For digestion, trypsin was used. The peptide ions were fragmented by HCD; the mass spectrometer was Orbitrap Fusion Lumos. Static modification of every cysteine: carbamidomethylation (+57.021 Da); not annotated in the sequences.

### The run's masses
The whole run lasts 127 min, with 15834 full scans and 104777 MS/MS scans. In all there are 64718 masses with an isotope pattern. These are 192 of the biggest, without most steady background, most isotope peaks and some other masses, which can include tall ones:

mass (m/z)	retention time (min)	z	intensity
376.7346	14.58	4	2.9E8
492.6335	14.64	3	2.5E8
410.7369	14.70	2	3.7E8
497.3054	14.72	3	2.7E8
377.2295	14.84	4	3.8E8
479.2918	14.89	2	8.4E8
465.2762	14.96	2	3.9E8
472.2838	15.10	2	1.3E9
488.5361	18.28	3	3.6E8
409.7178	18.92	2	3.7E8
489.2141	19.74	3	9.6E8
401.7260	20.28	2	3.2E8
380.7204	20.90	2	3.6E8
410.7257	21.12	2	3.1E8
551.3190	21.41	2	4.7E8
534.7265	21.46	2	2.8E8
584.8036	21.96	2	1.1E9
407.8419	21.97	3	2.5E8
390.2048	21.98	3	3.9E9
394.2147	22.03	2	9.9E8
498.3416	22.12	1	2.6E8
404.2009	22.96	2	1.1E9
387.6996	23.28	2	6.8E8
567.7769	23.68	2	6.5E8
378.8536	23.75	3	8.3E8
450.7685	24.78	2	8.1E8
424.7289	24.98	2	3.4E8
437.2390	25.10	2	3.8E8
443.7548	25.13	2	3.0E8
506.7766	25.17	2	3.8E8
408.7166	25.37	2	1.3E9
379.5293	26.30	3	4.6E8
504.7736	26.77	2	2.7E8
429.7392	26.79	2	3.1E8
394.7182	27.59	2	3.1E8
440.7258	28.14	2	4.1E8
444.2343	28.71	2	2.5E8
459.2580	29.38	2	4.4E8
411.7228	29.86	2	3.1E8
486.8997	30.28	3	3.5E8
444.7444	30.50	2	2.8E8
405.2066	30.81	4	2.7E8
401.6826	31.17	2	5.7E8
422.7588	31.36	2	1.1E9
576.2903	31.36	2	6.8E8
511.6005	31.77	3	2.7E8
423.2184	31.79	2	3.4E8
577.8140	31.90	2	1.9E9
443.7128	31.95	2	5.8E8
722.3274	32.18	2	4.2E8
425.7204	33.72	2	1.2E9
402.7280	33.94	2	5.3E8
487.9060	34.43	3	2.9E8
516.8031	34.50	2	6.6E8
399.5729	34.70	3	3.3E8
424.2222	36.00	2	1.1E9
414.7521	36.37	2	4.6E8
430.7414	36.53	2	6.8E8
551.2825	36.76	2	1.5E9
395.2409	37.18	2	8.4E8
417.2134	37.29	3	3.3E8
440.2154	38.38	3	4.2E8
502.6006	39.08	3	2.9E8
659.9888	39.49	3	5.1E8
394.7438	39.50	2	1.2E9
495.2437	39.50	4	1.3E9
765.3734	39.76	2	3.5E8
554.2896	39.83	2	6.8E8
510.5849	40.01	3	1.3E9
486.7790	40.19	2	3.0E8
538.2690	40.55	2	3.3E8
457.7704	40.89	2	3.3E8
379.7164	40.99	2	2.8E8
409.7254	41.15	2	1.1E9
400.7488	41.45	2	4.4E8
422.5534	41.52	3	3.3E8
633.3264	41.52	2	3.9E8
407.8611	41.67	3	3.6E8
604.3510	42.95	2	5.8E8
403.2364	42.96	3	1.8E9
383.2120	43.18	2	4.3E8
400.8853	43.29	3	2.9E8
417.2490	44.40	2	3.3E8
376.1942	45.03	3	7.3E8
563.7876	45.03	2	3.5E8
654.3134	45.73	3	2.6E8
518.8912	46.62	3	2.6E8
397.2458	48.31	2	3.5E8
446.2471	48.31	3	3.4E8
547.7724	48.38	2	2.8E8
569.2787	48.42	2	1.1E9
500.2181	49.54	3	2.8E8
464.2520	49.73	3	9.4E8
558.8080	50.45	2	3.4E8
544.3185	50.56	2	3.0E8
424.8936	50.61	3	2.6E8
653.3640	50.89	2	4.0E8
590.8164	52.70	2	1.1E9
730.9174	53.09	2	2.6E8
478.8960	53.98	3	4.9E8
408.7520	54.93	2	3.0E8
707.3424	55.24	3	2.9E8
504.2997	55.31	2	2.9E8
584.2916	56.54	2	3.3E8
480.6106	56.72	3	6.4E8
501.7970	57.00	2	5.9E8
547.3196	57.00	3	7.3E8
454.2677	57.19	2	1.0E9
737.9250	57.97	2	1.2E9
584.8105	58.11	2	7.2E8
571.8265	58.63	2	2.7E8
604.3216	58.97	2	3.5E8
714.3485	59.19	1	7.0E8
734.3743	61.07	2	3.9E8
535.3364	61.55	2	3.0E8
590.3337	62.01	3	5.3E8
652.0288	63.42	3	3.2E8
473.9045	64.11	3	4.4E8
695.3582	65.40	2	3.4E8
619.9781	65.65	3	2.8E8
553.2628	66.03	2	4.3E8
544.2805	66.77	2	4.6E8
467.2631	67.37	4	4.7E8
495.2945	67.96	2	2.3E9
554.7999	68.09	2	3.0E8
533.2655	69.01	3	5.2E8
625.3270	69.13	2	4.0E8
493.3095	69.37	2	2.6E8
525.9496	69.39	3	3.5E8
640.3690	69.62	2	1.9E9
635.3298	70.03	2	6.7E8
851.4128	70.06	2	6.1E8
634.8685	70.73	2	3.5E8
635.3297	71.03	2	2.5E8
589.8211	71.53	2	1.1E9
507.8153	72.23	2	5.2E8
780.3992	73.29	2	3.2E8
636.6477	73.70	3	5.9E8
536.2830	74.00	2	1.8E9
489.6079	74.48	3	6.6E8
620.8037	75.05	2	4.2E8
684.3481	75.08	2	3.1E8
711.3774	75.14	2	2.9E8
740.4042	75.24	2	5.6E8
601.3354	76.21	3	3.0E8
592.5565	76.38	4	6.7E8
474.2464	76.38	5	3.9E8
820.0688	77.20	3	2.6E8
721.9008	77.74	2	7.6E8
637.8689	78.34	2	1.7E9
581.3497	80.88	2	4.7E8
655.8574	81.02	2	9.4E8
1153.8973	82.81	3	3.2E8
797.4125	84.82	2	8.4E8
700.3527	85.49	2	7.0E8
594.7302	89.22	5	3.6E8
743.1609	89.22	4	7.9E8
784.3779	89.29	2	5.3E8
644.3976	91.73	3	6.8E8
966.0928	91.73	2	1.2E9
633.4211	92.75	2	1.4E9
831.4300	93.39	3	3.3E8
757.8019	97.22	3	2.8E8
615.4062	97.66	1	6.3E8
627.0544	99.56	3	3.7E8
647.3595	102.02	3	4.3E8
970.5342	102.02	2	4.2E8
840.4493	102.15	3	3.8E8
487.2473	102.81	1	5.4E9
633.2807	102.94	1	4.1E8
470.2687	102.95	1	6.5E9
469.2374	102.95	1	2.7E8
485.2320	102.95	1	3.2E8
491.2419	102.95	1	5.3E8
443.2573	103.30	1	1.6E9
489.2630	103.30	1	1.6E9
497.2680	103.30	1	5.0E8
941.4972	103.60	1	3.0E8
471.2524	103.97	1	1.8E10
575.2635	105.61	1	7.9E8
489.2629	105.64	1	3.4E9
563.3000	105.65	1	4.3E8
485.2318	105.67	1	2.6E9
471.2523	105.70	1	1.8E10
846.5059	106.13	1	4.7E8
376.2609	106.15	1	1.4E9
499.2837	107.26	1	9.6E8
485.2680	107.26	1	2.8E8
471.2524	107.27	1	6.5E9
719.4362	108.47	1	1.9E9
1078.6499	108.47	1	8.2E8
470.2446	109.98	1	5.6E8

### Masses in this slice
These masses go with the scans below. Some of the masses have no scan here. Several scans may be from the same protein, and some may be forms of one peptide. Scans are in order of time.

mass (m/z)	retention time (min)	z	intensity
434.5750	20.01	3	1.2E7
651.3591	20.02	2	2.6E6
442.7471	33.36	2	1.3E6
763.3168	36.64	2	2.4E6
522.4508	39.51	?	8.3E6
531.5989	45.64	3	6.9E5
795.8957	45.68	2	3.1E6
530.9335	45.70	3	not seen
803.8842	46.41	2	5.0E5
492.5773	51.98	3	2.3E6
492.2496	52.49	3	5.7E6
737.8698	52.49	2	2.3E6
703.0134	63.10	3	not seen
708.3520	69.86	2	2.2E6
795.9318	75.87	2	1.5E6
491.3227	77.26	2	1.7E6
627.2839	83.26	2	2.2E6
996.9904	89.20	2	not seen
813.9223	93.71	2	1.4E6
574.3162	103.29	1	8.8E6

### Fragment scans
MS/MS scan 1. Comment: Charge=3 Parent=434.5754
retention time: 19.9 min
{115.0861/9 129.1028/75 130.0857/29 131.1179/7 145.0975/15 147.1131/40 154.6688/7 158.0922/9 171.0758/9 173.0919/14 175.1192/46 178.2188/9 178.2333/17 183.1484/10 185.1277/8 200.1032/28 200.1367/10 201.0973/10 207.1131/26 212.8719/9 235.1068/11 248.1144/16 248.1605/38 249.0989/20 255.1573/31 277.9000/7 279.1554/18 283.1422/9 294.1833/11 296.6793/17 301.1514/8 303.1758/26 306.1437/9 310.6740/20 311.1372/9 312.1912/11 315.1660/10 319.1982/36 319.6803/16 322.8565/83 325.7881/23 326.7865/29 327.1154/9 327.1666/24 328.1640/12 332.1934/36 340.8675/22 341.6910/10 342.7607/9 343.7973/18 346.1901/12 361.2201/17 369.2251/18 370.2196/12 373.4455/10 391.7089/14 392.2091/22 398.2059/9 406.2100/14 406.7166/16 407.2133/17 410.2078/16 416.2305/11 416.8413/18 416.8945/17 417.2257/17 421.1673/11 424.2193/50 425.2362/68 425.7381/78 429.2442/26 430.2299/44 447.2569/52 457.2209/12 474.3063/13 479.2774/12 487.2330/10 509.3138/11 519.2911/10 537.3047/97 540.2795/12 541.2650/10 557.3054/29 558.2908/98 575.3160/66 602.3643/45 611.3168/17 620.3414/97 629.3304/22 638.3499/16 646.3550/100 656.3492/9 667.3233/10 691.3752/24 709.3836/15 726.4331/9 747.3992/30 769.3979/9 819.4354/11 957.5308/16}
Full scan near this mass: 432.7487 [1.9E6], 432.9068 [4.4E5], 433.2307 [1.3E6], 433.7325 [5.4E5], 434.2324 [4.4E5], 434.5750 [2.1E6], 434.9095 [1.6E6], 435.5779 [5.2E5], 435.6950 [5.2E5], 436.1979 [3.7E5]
Rank 1: ESKPLTAQQATK [0.99]
Identified fragments:
* 129.1028 = y1-H2O+
* 130.0857 = y1-NH3+
* 147.1131 = y1+
* 173.0919 = b3++
* 248.1605 = y2+
* 279.1554 = y5-H2O++
* 283.1422 = int TAQ-H2O
* 294.1833 = int PLT-H2O
* 301.1514 = int TAQ
* 312.1912 = int PLT
* 315.1660 = y6-NH3++
* 319.1982 = y3+
* 319.6803 = b6-H2O++
* 327.1666 = b3-H2O+
* 328.1640 = int AQQ
* 424.2193 = b4-H2O+
* 429.2442 = y4-H2O+
* 430.2299 = y4-NH3+
* 447.2569 = y4+
* 479.2774 = y9++
* 537.3047 = b5-H2O+
* 557.3054 = y5-H2O+
* 558.2908 = y5-NH3+
* 575.3160 = y5+
* 629.3304 = y6-NH3+
* 638.3499 = b6-H2O+
* 646.3550 = y6+
* 709.3836 = b7-H2O+
* 747.3992 = y7+
* 957.5308 = y9+

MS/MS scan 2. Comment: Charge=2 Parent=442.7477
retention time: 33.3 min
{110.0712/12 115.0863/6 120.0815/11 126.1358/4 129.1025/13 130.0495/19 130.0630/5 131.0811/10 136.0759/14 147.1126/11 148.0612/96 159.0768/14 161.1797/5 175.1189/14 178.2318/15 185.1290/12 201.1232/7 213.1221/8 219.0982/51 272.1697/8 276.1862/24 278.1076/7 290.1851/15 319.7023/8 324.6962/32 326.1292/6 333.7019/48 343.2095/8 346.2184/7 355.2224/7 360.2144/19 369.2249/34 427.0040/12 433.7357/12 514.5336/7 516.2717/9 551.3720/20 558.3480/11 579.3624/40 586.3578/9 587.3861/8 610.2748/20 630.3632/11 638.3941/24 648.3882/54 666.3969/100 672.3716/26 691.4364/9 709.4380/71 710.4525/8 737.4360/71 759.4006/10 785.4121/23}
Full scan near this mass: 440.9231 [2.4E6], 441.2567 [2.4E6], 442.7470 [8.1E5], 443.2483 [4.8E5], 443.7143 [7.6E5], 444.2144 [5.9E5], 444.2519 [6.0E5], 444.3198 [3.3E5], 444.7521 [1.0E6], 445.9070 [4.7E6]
Rank 1: [+26.0157]-VSRPLSAE [0.80]
Identified fragments:
* 130.0495 = y1-H2O+
* 131.0811 = int SA-CO
* 148.0612 = y1+
* 159.0768 = int SA
* 185.1290 = a2+
* 201.1232 = int LS
* 213.1221 = b2+
* 219.0982 = y2+
* 290.1851 = b5++
* 324.6962 = b6-H2O++
* 333.7019 = b6++
* 360.2144 = b7-H2O++
* 369.2249 = b3+
* 433.7357 = parent-H2O++
* 516.2717 = y5+
* 551.3720 = a5+
* 579.3624 = b5+
* 648.3882 = b6-H2O+
* 666.3969 = b6+
* 672.3716 = y6+
* 709.4380 = a7+
* 737.4360 = b7+
* 759.4006 = y7+

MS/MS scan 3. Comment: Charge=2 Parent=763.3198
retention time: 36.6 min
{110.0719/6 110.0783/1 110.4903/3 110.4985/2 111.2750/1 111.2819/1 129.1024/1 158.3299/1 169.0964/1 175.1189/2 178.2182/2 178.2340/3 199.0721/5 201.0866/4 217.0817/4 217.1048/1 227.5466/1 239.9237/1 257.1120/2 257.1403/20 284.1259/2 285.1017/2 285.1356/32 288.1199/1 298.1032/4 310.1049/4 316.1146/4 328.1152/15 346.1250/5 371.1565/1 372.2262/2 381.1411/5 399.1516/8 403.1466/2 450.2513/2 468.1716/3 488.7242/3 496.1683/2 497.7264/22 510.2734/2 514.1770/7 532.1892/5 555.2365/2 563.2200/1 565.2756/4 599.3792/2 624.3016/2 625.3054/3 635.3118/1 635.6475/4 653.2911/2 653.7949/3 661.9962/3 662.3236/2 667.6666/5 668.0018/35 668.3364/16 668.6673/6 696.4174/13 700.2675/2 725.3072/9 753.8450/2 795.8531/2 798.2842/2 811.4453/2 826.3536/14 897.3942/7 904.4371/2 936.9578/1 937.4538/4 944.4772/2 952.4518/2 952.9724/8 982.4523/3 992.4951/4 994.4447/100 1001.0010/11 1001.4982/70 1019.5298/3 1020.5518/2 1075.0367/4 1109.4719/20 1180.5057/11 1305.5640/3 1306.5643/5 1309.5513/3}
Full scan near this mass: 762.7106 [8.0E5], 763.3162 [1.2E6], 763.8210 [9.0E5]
Rank 1: ESEADPATCDFQR [0.99]
Identified fragments:
* 169.0964 = int PA
* 175.1189 = y1+
* 199.0721 = b2-H2O+
* 201.0866 = int EA
* 217.0817 = b2+
* 284.1259 = int ADP
* 288.1199 = int SEA
* 298.1032 = int EAD-H2O
* 316.1146 = int EAD
* 328.1152 = b3-H2O+
* 346.1250 = b3+
* 399.1516 = b4-H2O+
* 403.1466 = int SEAD
* 450.2513 = y3+
* 488.7242 = y8-H2O++
* 497.7264 = y8++
* 514.1770 = b5-H2O+
* 532.1892 = b5+
* 555.2365 = y9++
* 565.2756 = y4+
* 725.3072 = y5+
* 826.3536 = y6+
* 897.3942 = y7+
* 994.4447 = y8+
* 1109.4719 = y9+
* 1180.5057 = y10+
* 1309.5513 = y11+

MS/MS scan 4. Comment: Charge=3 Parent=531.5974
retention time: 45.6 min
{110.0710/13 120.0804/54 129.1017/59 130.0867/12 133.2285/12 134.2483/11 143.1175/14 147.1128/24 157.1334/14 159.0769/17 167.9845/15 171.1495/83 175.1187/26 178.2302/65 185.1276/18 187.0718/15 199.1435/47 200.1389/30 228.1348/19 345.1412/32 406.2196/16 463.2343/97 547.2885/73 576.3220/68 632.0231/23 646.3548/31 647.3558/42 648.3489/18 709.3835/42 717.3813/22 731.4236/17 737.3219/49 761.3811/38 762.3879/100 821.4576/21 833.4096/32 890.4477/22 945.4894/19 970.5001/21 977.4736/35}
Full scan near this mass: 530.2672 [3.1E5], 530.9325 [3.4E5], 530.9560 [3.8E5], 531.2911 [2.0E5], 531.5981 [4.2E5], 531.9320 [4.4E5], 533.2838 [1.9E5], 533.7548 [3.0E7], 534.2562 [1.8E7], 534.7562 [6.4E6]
Rank 1: VVAASDASQDALGCVK selected as M+2 [0.90]
Identified fragments:
* 129.1017 = y1-H2O+
* 130.0867 = y1-NH3+
* 147.1128 = y1+
* 157.1334 = int AL-CO
* 159.0769 = int AS
* 171.1495 = a2+
* 185.1276 = int AL
* 187.0718 = int DA
* 199.1435 = b2+
* 345.1412 = int AASD
* 406.2196 = y3+
* 463.2343 = y4+
* 576.3220 = y5+
* 647.3558 = y6+
* 762.3879 = y7+
* 890.4477 = y8+
* 977.4736 = y9+

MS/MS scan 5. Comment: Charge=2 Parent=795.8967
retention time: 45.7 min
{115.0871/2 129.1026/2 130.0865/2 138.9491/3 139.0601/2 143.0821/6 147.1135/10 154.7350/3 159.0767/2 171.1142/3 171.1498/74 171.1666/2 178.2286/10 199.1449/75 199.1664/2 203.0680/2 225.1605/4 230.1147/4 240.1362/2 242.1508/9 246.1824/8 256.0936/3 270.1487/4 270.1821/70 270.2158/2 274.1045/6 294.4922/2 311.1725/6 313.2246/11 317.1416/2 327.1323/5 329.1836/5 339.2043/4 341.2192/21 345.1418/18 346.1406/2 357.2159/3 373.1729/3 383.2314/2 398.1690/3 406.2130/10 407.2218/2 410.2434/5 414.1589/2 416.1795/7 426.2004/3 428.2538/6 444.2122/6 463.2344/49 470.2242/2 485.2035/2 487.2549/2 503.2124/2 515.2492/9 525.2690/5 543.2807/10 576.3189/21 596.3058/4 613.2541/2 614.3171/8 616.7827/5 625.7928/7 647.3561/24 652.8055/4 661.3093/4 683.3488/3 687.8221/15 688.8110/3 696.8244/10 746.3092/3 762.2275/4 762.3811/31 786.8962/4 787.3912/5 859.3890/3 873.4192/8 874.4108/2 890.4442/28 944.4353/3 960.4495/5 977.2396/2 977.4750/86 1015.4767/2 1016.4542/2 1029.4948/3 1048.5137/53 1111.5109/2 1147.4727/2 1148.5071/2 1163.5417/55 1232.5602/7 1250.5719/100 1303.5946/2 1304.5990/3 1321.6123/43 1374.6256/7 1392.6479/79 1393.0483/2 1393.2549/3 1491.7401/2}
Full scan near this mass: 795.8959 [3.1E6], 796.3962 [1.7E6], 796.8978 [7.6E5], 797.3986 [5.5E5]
Rank 1: VVAASDASQDALGCVK [0.99]
Identified fragments:
* 115.0871 = int AA-CO
* 129.1026 = y1-H2O+
* 130.0865 = y1-NH3+
* 143.0821 = int AA
* 147.1135 = y1+
* 159.0767 = int AS
* 171.1142 = int VA
* 171.1498 = a2+
* 199.1449 = b2+
* 203.0680 = int SD
* 230.1147 = int AAS
* 242.1508 = int VAA
* 246.1824 = y2+
* 256.0936 = int ASD-H2O
* 270.1821 = b3+
* 274.1045 = int ASD
* 313.2246 = a4+
* 329.1836 = int VAAS
* 341.2192 = b4+
* 345.1418 = int AASD
* 406.2130 = y3+
* 410.2434 = b5-H2O+
* 428.2538 = b5+
* 463.2344 = y4+
* 525.2690 = b6-H2O+
* 543.2807 = b6+
* 576.3189 = y5+
* 596.3058 = b7-H2O+
* 614.3171 = b7+
* 616.7827 = y12-H2O++
* 625.7928 = y12++
* 647.3561 = y6+
* 661.3093 = y13++
* 687.8221 = y14-H2O++
* 696.8244 = y14++
* 762.3811 = y7+
* 786.8962 = parent-H2O++
* 787.3912 = parent-H2O++ isotope
* 873.4192 = y8-NH3+
* 890.4442 = y8+
* 944.4353 = b10+
* 960.4495 = y9-NH3+
* 977.4750 = y9+
* 1015.4767 = b11+
* 1048.5137 = y10+
* 1163.5417 = y11+
* 1232.5602 = y12-H2O+
* 1250.5719 = y12+
* 1303.5946 = y13-H2O+
* 1304.5990 = y13-H2O+ isotope
* 1321.6123 = y13+
* 1374.6256 = y14-H2O+
* 1392.6479 = y14+

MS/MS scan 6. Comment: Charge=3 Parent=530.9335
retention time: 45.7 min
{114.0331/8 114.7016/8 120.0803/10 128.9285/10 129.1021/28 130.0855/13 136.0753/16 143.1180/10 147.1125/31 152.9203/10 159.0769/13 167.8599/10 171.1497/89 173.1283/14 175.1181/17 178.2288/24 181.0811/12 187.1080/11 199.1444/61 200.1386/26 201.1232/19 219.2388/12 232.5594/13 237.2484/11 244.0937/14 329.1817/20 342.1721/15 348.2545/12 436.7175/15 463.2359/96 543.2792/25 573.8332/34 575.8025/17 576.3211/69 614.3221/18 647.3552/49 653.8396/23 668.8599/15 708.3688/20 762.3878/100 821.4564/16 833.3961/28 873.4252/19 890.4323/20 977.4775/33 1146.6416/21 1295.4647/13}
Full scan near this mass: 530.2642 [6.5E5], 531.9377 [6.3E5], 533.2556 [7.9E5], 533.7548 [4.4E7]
The same neutral mass as scan 5, in a different charge state and at about the same time. Recurring here: scan 5's b7+, y1+, y4+, y5+, y6+, y7+, y8+ and y9+.
Rank 1: VVAASDASQDALGCVK [0.99]
Identified fragments:
* 129.1021 = y1-H2O+
* 130.0855 = y1-NH3+
* 147.1125 = y1+
* 159.0769 = int AS
* 171.1497 = a2+
* 199.1444 = b2+
* 244.0937 = int QD
* 329.1817 = int VAAS
* 436.7175 = y8-H2O++
* 463.2359 = y4+
* 543.2792 = b6+
* 576.3211 = y5+
* 614.3221 = b7+
* 647.3552 = y6+
* 762.3878 = y7+
* 873.4252 = y8-NH3+
* 890.4323 = y8+
* 977.4775 = y9+

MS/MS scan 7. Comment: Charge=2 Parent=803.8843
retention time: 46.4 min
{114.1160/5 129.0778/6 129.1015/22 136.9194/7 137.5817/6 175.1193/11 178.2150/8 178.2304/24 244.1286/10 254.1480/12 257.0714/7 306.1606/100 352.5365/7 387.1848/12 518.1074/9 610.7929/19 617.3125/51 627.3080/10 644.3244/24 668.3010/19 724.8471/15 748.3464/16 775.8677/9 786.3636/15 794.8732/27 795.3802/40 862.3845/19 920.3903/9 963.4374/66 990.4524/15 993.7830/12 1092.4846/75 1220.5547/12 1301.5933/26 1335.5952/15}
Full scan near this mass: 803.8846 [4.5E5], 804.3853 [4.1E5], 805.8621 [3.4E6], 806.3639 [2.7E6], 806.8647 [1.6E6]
Rank 1: GTLDKETNMPVDMR [0.99]
Identified fragments:
* 175.1193 = y1+
* 244.1286 = int DK
* 254.1480 = b3-H2O+
* 306.1606 = y2+
* 387.1848 = b4+
* 610.7929 = y10++
* 617.3125 = y5+
* 627.3080 = b6-NH3+
* 644.3244 = b6+
* 668.3010 = y11++
* 724.8471 = y12++
* 748.3464 = y6+
* 794.8732 = parent-H2O++
* 795.3802 = parent-NH3++
* 862.3845 = y7+
* 963.4374 = y8+
* 990.4524 = b9+
* 1092.4846 = y9+
* 1220.5547 = y10+
* 1301.5933 = b12+
* 1335.5952 = y11+

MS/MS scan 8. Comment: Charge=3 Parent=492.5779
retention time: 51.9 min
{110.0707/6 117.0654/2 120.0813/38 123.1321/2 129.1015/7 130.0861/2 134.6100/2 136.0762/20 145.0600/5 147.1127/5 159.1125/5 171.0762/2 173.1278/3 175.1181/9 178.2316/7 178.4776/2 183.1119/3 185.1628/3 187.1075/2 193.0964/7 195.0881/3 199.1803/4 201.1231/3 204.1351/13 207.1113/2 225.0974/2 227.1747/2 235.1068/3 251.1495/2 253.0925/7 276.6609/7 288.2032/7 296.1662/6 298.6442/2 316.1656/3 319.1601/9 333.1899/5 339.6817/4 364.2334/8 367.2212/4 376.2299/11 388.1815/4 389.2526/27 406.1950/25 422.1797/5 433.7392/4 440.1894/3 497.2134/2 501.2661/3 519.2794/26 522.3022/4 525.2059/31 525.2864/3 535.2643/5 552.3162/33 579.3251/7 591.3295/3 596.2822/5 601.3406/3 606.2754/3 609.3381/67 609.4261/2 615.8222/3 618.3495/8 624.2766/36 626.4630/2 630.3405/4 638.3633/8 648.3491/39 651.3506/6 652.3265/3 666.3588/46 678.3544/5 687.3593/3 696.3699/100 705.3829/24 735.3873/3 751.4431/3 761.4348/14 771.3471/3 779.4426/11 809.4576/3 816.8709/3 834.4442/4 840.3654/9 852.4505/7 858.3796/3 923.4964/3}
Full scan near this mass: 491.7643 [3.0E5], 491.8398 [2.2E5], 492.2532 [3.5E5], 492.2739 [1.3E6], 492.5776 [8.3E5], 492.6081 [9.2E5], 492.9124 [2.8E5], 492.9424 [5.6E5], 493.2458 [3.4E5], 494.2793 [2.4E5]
Rank 1: DHSGQVFSVISN[+0.9840]GK [0.99]
Identified fragments:
* 110.0707 = immonium H
* 120.0813 = immonium F
* 129.1015 = y1-H2O+
* 130.0861 = y1-NH3+
* 147.1127 = y1+
* 187.1075 = y2-NH3+
* 195.0881 = y4-NH3++
* 204.1351 = y2+
* 225.0974 = a2+
* 253.0925 = b2+
* 319.1601 = y3+
* 388.1815 = y4-H2O+
* 406.1950 = y4+
* 497.2134 = a5+
* 501.2661 = y5-H2O+
* 519.2794 = y5+
* 525.2059 = b5+
* 596.2822 = a6+
* 618.3495 = y6+
* 624.2766 = b6+
* 705.3829 = y7+
* 771.3471 = b7+
* 834.4442 = y8-H2O+
* 840.3654 = b8-H2O+
* 852.4505 = y8+
* 858.3796 = b8+

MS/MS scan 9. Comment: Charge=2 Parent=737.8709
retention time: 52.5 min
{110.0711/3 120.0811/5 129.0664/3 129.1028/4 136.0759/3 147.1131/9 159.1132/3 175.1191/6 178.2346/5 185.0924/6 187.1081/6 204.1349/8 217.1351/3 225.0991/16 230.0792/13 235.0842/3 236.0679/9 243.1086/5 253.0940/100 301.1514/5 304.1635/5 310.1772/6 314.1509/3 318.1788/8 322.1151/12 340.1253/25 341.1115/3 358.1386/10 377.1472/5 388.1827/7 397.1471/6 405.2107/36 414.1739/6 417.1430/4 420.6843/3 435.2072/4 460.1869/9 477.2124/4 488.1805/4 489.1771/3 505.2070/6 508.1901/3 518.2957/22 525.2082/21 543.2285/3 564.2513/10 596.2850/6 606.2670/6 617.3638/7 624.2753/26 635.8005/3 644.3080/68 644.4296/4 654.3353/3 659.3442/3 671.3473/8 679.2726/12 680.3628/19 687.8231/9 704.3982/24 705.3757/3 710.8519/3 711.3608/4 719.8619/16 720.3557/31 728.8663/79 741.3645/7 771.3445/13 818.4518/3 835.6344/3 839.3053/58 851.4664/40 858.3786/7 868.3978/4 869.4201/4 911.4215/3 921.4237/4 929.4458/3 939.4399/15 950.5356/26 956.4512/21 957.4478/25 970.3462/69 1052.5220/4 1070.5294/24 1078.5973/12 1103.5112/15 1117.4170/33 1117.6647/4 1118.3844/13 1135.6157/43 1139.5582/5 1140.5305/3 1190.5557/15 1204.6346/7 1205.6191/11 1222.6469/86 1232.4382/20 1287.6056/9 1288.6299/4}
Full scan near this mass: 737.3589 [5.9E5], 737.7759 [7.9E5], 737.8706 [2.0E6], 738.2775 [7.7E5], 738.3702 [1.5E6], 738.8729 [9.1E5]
Relative to scan 8, this peptide measures about 0.98 Da lighter. The peaks in common include scan 8's b2+, b5+, b6+, b7+, b8+, y1+ and y2+. Shifted by that mass: scan 8's y3+ to 318.1788, y4+ to 405.2107, y5+ to 518.2957, y6+ to 617.3638, y7+ to 704.3982.
Rank 1: DHSGQVFSVISNGK [0.99]
Identified fragments:
* 110.0711 = immonium H
* 120.0811 = immonium F
* 129.1028 = y1-H2O+
* 147.1131 = y1+
* 187.1081 = y2-NH3+
* 204.1349 = y2+
* 225.0991 = a2+
* 235.0842 = b2-H2O+
* 253.0940 = b2+
* 301.1514 = y3-NH3+
* 318.1788 = y3+
* 322.1151 = b3-H2O+
* 340.1253 = b3+
* 388.1827 = y4-NH3+
* 397.1471 = b4+
* 405.2107 = y4+
* 420.6843 = b8-H2O++
* 518.2957 = y5+
* 525.2082 = b5+
* 596.2850 = a6+
* 606.2670 = b6-H2O+
* 617.3638 = y6+
* 624.2753 = b6+
* 671.3473 = y13-H2O++
* 680.3628 = y13++
* 704.3982 = y7+
* 728.8663 = parent-H2O++
* 771.3445 = b7+
* 851.4664 = y8+
* 858.3786 = b8+
* 929.4458 = a9+
* 939.4399 = b9-H2O+
* 950.5356 = y9+
* 957.4478 = b9+
* 1052.5220 = b10-H2O+
* 1070.5294 = b10+
* 1078.5973 = y10+
* 1135.6157 = y11+
* 1139.5582 = b11-H2O+
* 1140.5305 = b11-NH3+
* 1204.6346 = y12-H2O+
* 1205.6191 = y12-NH3+
* 1222.6469 = y12+
Likely co-fragmented peptide: GANDFMCDEMER (2+), giving b2+ 129.0664, y1+ 175.1191, b3+ 243.1086, y2+ 304.1635, b4+ 358.1386, y3+ 435.2072, b5+ 505.2070, y5+ 679.2726, y6+ 839.3053, y7+ 970.3462, y8+ 1117.4170, y9+ 1232.4382

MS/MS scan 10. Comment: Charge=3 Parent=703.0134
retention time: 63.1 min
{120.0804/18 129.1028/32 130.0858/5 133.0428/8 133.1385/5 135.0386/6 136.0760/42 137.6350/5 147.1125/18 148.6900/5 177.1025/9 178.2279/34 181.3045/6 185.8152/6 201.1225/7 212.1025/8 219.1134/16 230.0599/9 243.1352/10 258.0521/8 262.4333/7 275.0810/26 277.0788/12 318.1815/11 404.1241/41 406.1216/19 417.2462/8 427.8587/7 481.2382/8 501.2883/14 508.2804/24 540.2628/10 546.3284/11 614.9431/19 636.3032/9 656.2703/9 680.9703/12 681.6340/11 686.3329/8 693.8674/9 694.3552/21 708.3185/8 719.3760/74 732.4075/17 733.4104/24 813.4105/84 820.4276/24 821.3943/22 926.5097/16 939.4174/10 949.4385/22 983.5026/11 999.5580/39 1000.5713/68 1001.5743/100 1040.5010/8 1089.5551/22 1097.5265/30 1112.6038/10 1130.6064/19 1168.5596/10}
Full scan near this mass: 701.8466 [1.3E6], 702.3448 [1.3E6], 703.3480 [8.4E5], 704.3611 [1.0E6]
Rank 1: GVYSTQVGFAGGYTPNPTYK [0.90]
Identified fragments:
* 120.0804 = immonium F
* 129.1028 = a2+
* 130.0858 = y1-NH3+
* 136.0760 = immonium Y
* 147.1125 = y1+
* 508.2804 = y4+
* 540.2628 = y10-H2O++
* 636.3032 = b6+
* 719.3760 = y6+
* 820.4276 = y7+
* 983.5026 = y8+
* 1040.5010 = y9+
* 1097.5265 = y10+
* 1168.5596 = y11+

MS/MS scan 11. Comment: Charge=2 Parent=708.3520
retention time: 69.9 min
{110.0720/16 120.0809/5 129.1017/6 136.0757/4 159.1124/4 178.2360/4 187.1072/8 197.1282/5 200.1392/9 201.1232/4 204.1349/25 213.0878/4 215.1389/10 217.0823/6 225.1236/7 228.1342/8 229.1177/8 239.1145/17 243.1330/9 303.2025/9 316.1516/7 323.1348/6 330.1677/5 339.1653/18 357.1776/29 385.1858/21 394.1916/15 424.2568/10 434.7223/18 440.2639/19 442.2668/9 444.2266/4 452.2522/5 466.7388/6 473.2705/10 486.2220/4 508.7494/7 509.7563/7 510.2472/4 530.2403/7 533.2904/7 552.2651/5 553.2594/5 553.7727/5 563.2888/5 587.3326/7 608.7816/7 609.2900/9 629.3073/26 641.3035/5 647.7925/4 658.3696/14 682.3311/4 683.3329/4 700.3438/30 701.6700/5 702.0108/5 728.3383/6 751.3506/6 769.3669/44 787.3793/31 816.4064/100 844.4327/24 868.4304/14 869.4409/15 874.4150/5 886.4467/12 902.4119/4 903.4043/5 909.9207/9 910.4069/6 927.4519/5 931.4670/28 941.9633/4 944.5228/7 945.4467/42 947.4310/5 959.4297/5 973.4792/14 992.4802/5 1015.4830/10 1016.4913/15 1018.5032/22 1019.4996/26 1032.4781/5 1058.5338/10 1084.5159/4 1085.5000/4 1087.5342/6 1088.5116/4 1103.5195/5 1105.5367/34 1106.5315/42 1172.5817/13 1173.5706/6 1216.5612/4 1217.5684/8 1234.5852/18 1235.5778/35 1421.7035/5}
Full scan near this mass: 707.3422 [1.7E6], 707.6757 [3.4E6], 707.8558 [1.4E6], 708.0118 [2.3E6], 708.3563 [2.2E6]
Rank 1: ELNIEPADLMNR selected as M+1 [0.70]
Identified fragments:
* 215.1389 = a2+
* 225.1236 = b2-H2O+
* 243.1330 = b2+
* 339.1653 = b3-H2O+
* 357.1776 = b3+
* 452.2522 = b4-H2O+
* 533.2904 = y4+
* 816.4064 = y7+
* 927.4519 = y8-H2O+
* 945.4467 = y8+
* 1058.5338 = y9+
* 1172.5817 = y10+

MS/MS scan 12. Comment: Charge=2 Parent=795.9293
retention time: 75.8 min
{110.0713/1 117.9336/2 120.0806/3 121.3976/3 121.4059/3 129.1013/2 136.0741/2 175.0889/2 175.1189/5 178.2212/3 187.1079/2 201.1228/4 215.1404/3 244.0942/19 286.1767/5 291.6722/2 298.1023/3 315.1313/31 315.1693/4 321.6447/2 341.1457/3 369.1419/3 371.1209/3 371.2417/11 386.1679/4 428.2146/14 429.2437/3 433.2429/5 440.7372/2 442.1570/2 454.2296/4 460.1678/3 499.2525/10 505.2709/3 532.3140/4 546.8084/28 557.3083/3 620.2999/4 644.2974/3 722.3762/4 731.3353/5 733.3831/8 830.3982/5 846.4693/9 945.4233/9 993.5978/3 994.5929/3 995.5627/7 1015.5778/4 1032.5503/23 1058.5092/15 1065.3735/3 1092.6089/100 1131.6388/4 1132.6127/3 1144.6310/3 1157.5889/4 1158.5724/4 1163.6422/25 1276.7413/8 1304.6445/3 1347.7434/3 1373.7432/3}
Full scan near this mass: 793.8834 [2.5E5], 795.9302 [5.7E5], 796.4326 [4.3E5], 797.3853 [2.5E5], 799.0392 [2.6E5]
Rank 1: NEALAPPLLDADPVR [0.99]
Identified fragments:
* 175.1189 = y1+
* 244.0942 = b2+
* 298.1023 = b3-NH3+
* 315.1313 = b3+
* 371.2417 = y3+
* 428.2146 = b4+
* 499.2525 = b5+
* 546.8084 = y10++
* 557.3083 = y5+
* 995.5627 = y9+
* 1092.6089 = y10+
* 1163.6422 = y11+
* 1276.7413 = y12+

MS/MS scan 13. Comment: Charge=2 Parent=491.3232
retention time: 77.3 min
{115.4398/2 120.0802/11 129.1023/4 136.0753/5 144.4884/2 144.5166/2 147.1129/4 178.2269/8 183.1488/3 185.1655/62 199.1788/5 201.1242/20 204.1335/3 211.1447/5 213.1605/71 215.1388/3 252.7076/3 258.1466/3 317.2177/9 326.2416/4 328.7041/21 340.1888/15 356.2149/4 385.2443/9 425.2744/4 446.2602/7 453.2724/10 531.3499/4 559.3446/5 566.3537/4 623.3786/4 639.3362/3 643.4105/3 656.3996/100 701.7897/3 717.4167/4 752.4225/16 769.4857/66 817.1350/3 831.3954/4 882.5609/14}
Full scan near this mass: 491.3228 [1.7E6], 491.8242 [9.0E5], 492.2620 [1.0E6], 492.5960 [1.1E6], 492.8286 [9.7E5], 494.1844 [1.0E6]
Rank 1: VLLPLEIGK [0.99]
Identified fragments:
* 129.1023 = y1-H2O+
* 147.1129 = y1+
* 183.1488 = int LP-CO
* 185.1655 = a2+
* 204.1335 = y2+
* 211.1447 = int LP
* 213.1605 = b2+
* 317.2177 = y3+
* 326.2416 = b3+
* 328.7041 = y6++
* 340.1888 = int PLE
* 356.2149 = int LEI
* 385.2443 = y7++
* 446.2602 = y4+
* 453.2724 = int LPLE
* 559.3446 = y5+
* 656.3996 = y6+
* 769.4857 = y7+
* 882.5609 = y8+

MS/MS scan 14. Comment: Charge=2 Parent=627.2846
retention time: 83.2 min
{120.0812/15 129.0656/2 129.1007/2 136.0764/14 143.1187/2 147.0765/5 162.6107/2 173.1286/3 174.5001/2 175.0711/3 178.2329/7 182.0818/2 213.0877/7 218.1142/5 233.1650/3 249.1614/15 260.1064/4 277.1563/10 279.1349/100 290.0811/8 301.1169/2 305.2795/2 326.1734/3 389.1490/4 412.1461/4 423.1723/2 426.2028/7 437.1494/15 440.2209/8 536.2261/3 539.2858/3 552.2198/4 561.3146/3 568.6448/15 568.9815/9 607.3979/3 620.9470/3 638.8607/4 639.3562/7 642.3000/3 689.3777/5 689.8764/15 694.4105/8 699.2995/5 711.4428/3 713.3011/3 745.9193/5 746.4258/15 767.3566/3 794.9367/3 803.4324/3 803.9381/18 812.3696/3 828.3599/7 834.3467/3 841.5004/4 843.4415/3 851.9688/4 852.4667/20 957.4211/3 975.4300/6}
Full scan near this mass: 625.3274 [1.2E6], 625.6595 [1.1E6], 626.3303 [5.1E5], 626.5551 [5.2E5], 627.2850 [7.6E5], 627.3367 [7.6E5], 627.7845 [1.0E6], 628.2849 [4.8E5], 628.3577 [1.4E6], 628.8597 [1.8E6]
Rank 1: LYYVCEFPY [0.99]
Identified fragments:
* 120.0812 = immonium F
* 136.0764 = immonium Y
* 182.0818 = y1+
* 249.1614 = a2+
* 260.1064 = int VC
* 277.1563 = b2+
* 279.1349 = y2+
* 290.0811 = int CE
* 389.1490 = int VCE
* 423.1723 = int YVC
* 426.2028 = y3+
* 437.1494 = int CEF
* 440.2209 = b3+
* 539.2858 = b4+
* 828.3599 = b6+
* 957.4211 = b7-H2O+
* 975.4300 = b7+

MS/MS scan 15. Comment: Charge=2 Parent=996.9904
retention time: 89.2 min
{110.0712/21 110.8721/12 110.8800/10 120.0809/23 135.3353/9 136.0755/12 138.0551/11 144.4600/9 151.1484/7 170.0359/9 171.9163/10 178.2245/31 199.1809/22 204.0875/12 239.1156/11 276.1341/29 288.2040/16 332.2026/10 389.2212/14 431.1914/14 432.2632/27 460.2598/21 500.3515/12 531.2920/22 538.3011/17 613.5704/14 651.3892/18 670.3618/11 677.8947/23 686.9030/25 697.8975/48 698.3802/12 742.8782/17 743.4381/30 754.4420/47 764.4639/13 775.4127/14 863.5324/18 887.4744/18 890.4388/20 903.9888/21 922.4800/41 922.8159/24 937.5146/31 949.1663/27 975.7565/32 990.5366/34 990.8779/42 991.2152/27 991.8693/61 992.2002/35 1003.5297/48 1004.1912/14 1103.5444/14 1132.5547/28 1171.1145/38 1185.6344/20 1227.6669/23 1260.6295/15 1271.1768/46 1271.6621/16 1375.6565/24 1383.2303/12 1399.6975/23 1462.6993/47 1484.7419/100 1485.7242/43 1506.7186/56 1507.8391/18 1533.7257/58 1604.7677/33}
Rank 1: GAFLAASDQELDCDVLRL [0.99]
Identified fragments:
* 120.0809 = immonium F
* 276.1341 = b3+
* 288.2040 = y2+
* 389.2212 = b4+
* 432.2632 = a5+
* 460.2598 = b5+
* 500.3515 = y4+
* 531.2920 = b6+
* 775.4127 = y6+
* 890.4388 = y7+
* 1003.5297 = y8+
* 1103.5444 = b11+
* 1132.5547 = y9+
* 1260.6295 = y10+
* 1375.6565 = y11+
* 1462.6993 = y12+
* 1533.7257 = y13+
* 1604.7677 = y14+

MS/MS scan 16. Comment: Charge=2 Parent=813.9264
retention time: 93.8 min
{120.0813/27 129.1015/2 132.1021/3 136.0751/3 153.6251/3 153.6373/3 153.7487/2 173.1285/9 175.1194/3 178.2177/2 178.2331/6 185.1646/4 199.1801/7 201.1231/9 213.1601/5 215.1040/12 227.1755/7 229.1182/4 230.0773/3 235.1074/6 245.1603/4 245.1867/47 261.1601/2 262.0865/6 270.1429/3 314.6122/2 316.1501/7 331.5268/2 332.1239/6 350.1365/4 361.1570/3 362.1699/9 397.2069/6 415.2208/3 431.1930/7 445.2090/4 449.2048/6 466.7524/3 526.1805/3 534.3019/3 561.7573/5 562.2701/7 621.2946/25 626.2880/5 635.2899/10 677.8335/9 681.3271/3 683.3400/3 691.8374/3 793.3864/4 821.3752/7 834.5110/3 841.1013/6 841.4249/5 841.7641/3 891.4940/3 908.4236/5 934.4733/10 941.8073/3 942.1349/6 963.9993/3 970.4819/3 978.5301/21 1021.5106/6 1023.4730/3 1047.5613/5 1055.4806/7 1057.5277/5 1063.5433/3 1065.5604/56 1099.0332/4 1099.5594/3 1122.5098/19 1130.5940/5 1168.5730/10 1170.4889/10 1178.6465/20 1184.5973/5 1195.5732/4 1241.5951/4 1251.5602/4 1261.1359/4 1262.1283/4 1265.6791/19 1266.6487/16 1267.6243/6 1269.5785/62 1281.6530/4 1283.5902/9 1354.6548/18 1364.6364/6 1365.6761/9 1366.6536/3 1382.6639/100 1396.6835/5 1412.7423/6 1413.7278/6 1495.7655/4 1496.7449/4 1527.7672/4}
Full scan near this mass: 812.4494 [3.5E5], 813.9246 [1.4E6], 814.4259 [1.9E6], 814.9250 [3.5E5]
Rank 1: VDFSLSSDRDFILL [0.99]
Identified fragments:
* 120.0813 = immonium F
* 132.1021 = y1+
* 173.1285 = int SL-CO
* 201.1231 = int SL
* 215.1040 = b2+
* 227.1755 = y2-H2O+
* 235.1074 = int FS
* 245.1867 = y2+
* 261.1601 = int FI
* 332.1239 = int DFS-H2O
* 350.1365 = int DFS
* 362.1699 = b3+
* 431.1930 = b4-H2O+
* 449.2048 = b4+
* 561.7573 = b10++
* 626.2880 = b11-H2O++
* 635.2899 = b11++
* 691.8374 = b12++
* 891.4940 = y7+
* 978.5301 = y8+
* 1047.5613 = y9-H2O+
* 1065.5604 = y9+
* 1122.5098 = b10+
* 1178.6465 = y10+
* 1251.5602 = b11-H2O+
* 1265.6791 = y11+
* 1269.5785 = b11+
* 1382.6639 = b12+
* 1412.7423 = y12+
* 1527.7672 = y13+

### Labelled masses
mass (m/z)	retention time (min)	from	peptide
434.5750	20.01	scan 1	ESKPLTAQQATK
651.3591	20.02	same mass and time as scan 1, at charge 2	ESKPLTAQQATK
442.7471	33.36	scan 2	[+26.0157]-VSRPLSAE (uncertain)
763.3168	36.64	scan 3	ESEADPATCDFQR
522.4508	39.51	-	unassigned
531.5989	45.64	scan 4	VVAASDASQDALGCVK selected as M+2
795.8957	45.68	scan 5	VVAASDASQDALGCVK
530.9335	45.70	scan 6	VVAASDASQDALGCVK
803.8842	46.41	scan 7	GTLDKETNMPVDMR
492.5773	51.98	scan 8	DHSGQVFSVISN[+0.9840]GK
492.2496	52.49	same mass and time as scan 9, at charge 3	DHSGQVFSVISNGK
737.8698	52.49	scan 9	DHSGQVFSVISNGK
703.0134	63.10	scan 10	GVYSTQVGFAGGYTPNPTYK
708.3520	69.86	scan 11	ELNIEPADLMNR selected as M+1 (uncertain)
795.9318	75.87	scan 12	NEALAPPLLDADPVR
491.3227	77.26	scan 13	VLLPLEIGK
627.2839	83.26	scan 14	LYYVCEFPY
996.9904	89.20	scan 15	GAFLAASDQELDCDVLRL
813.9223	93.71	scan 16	VDFSLSSDRDFILL
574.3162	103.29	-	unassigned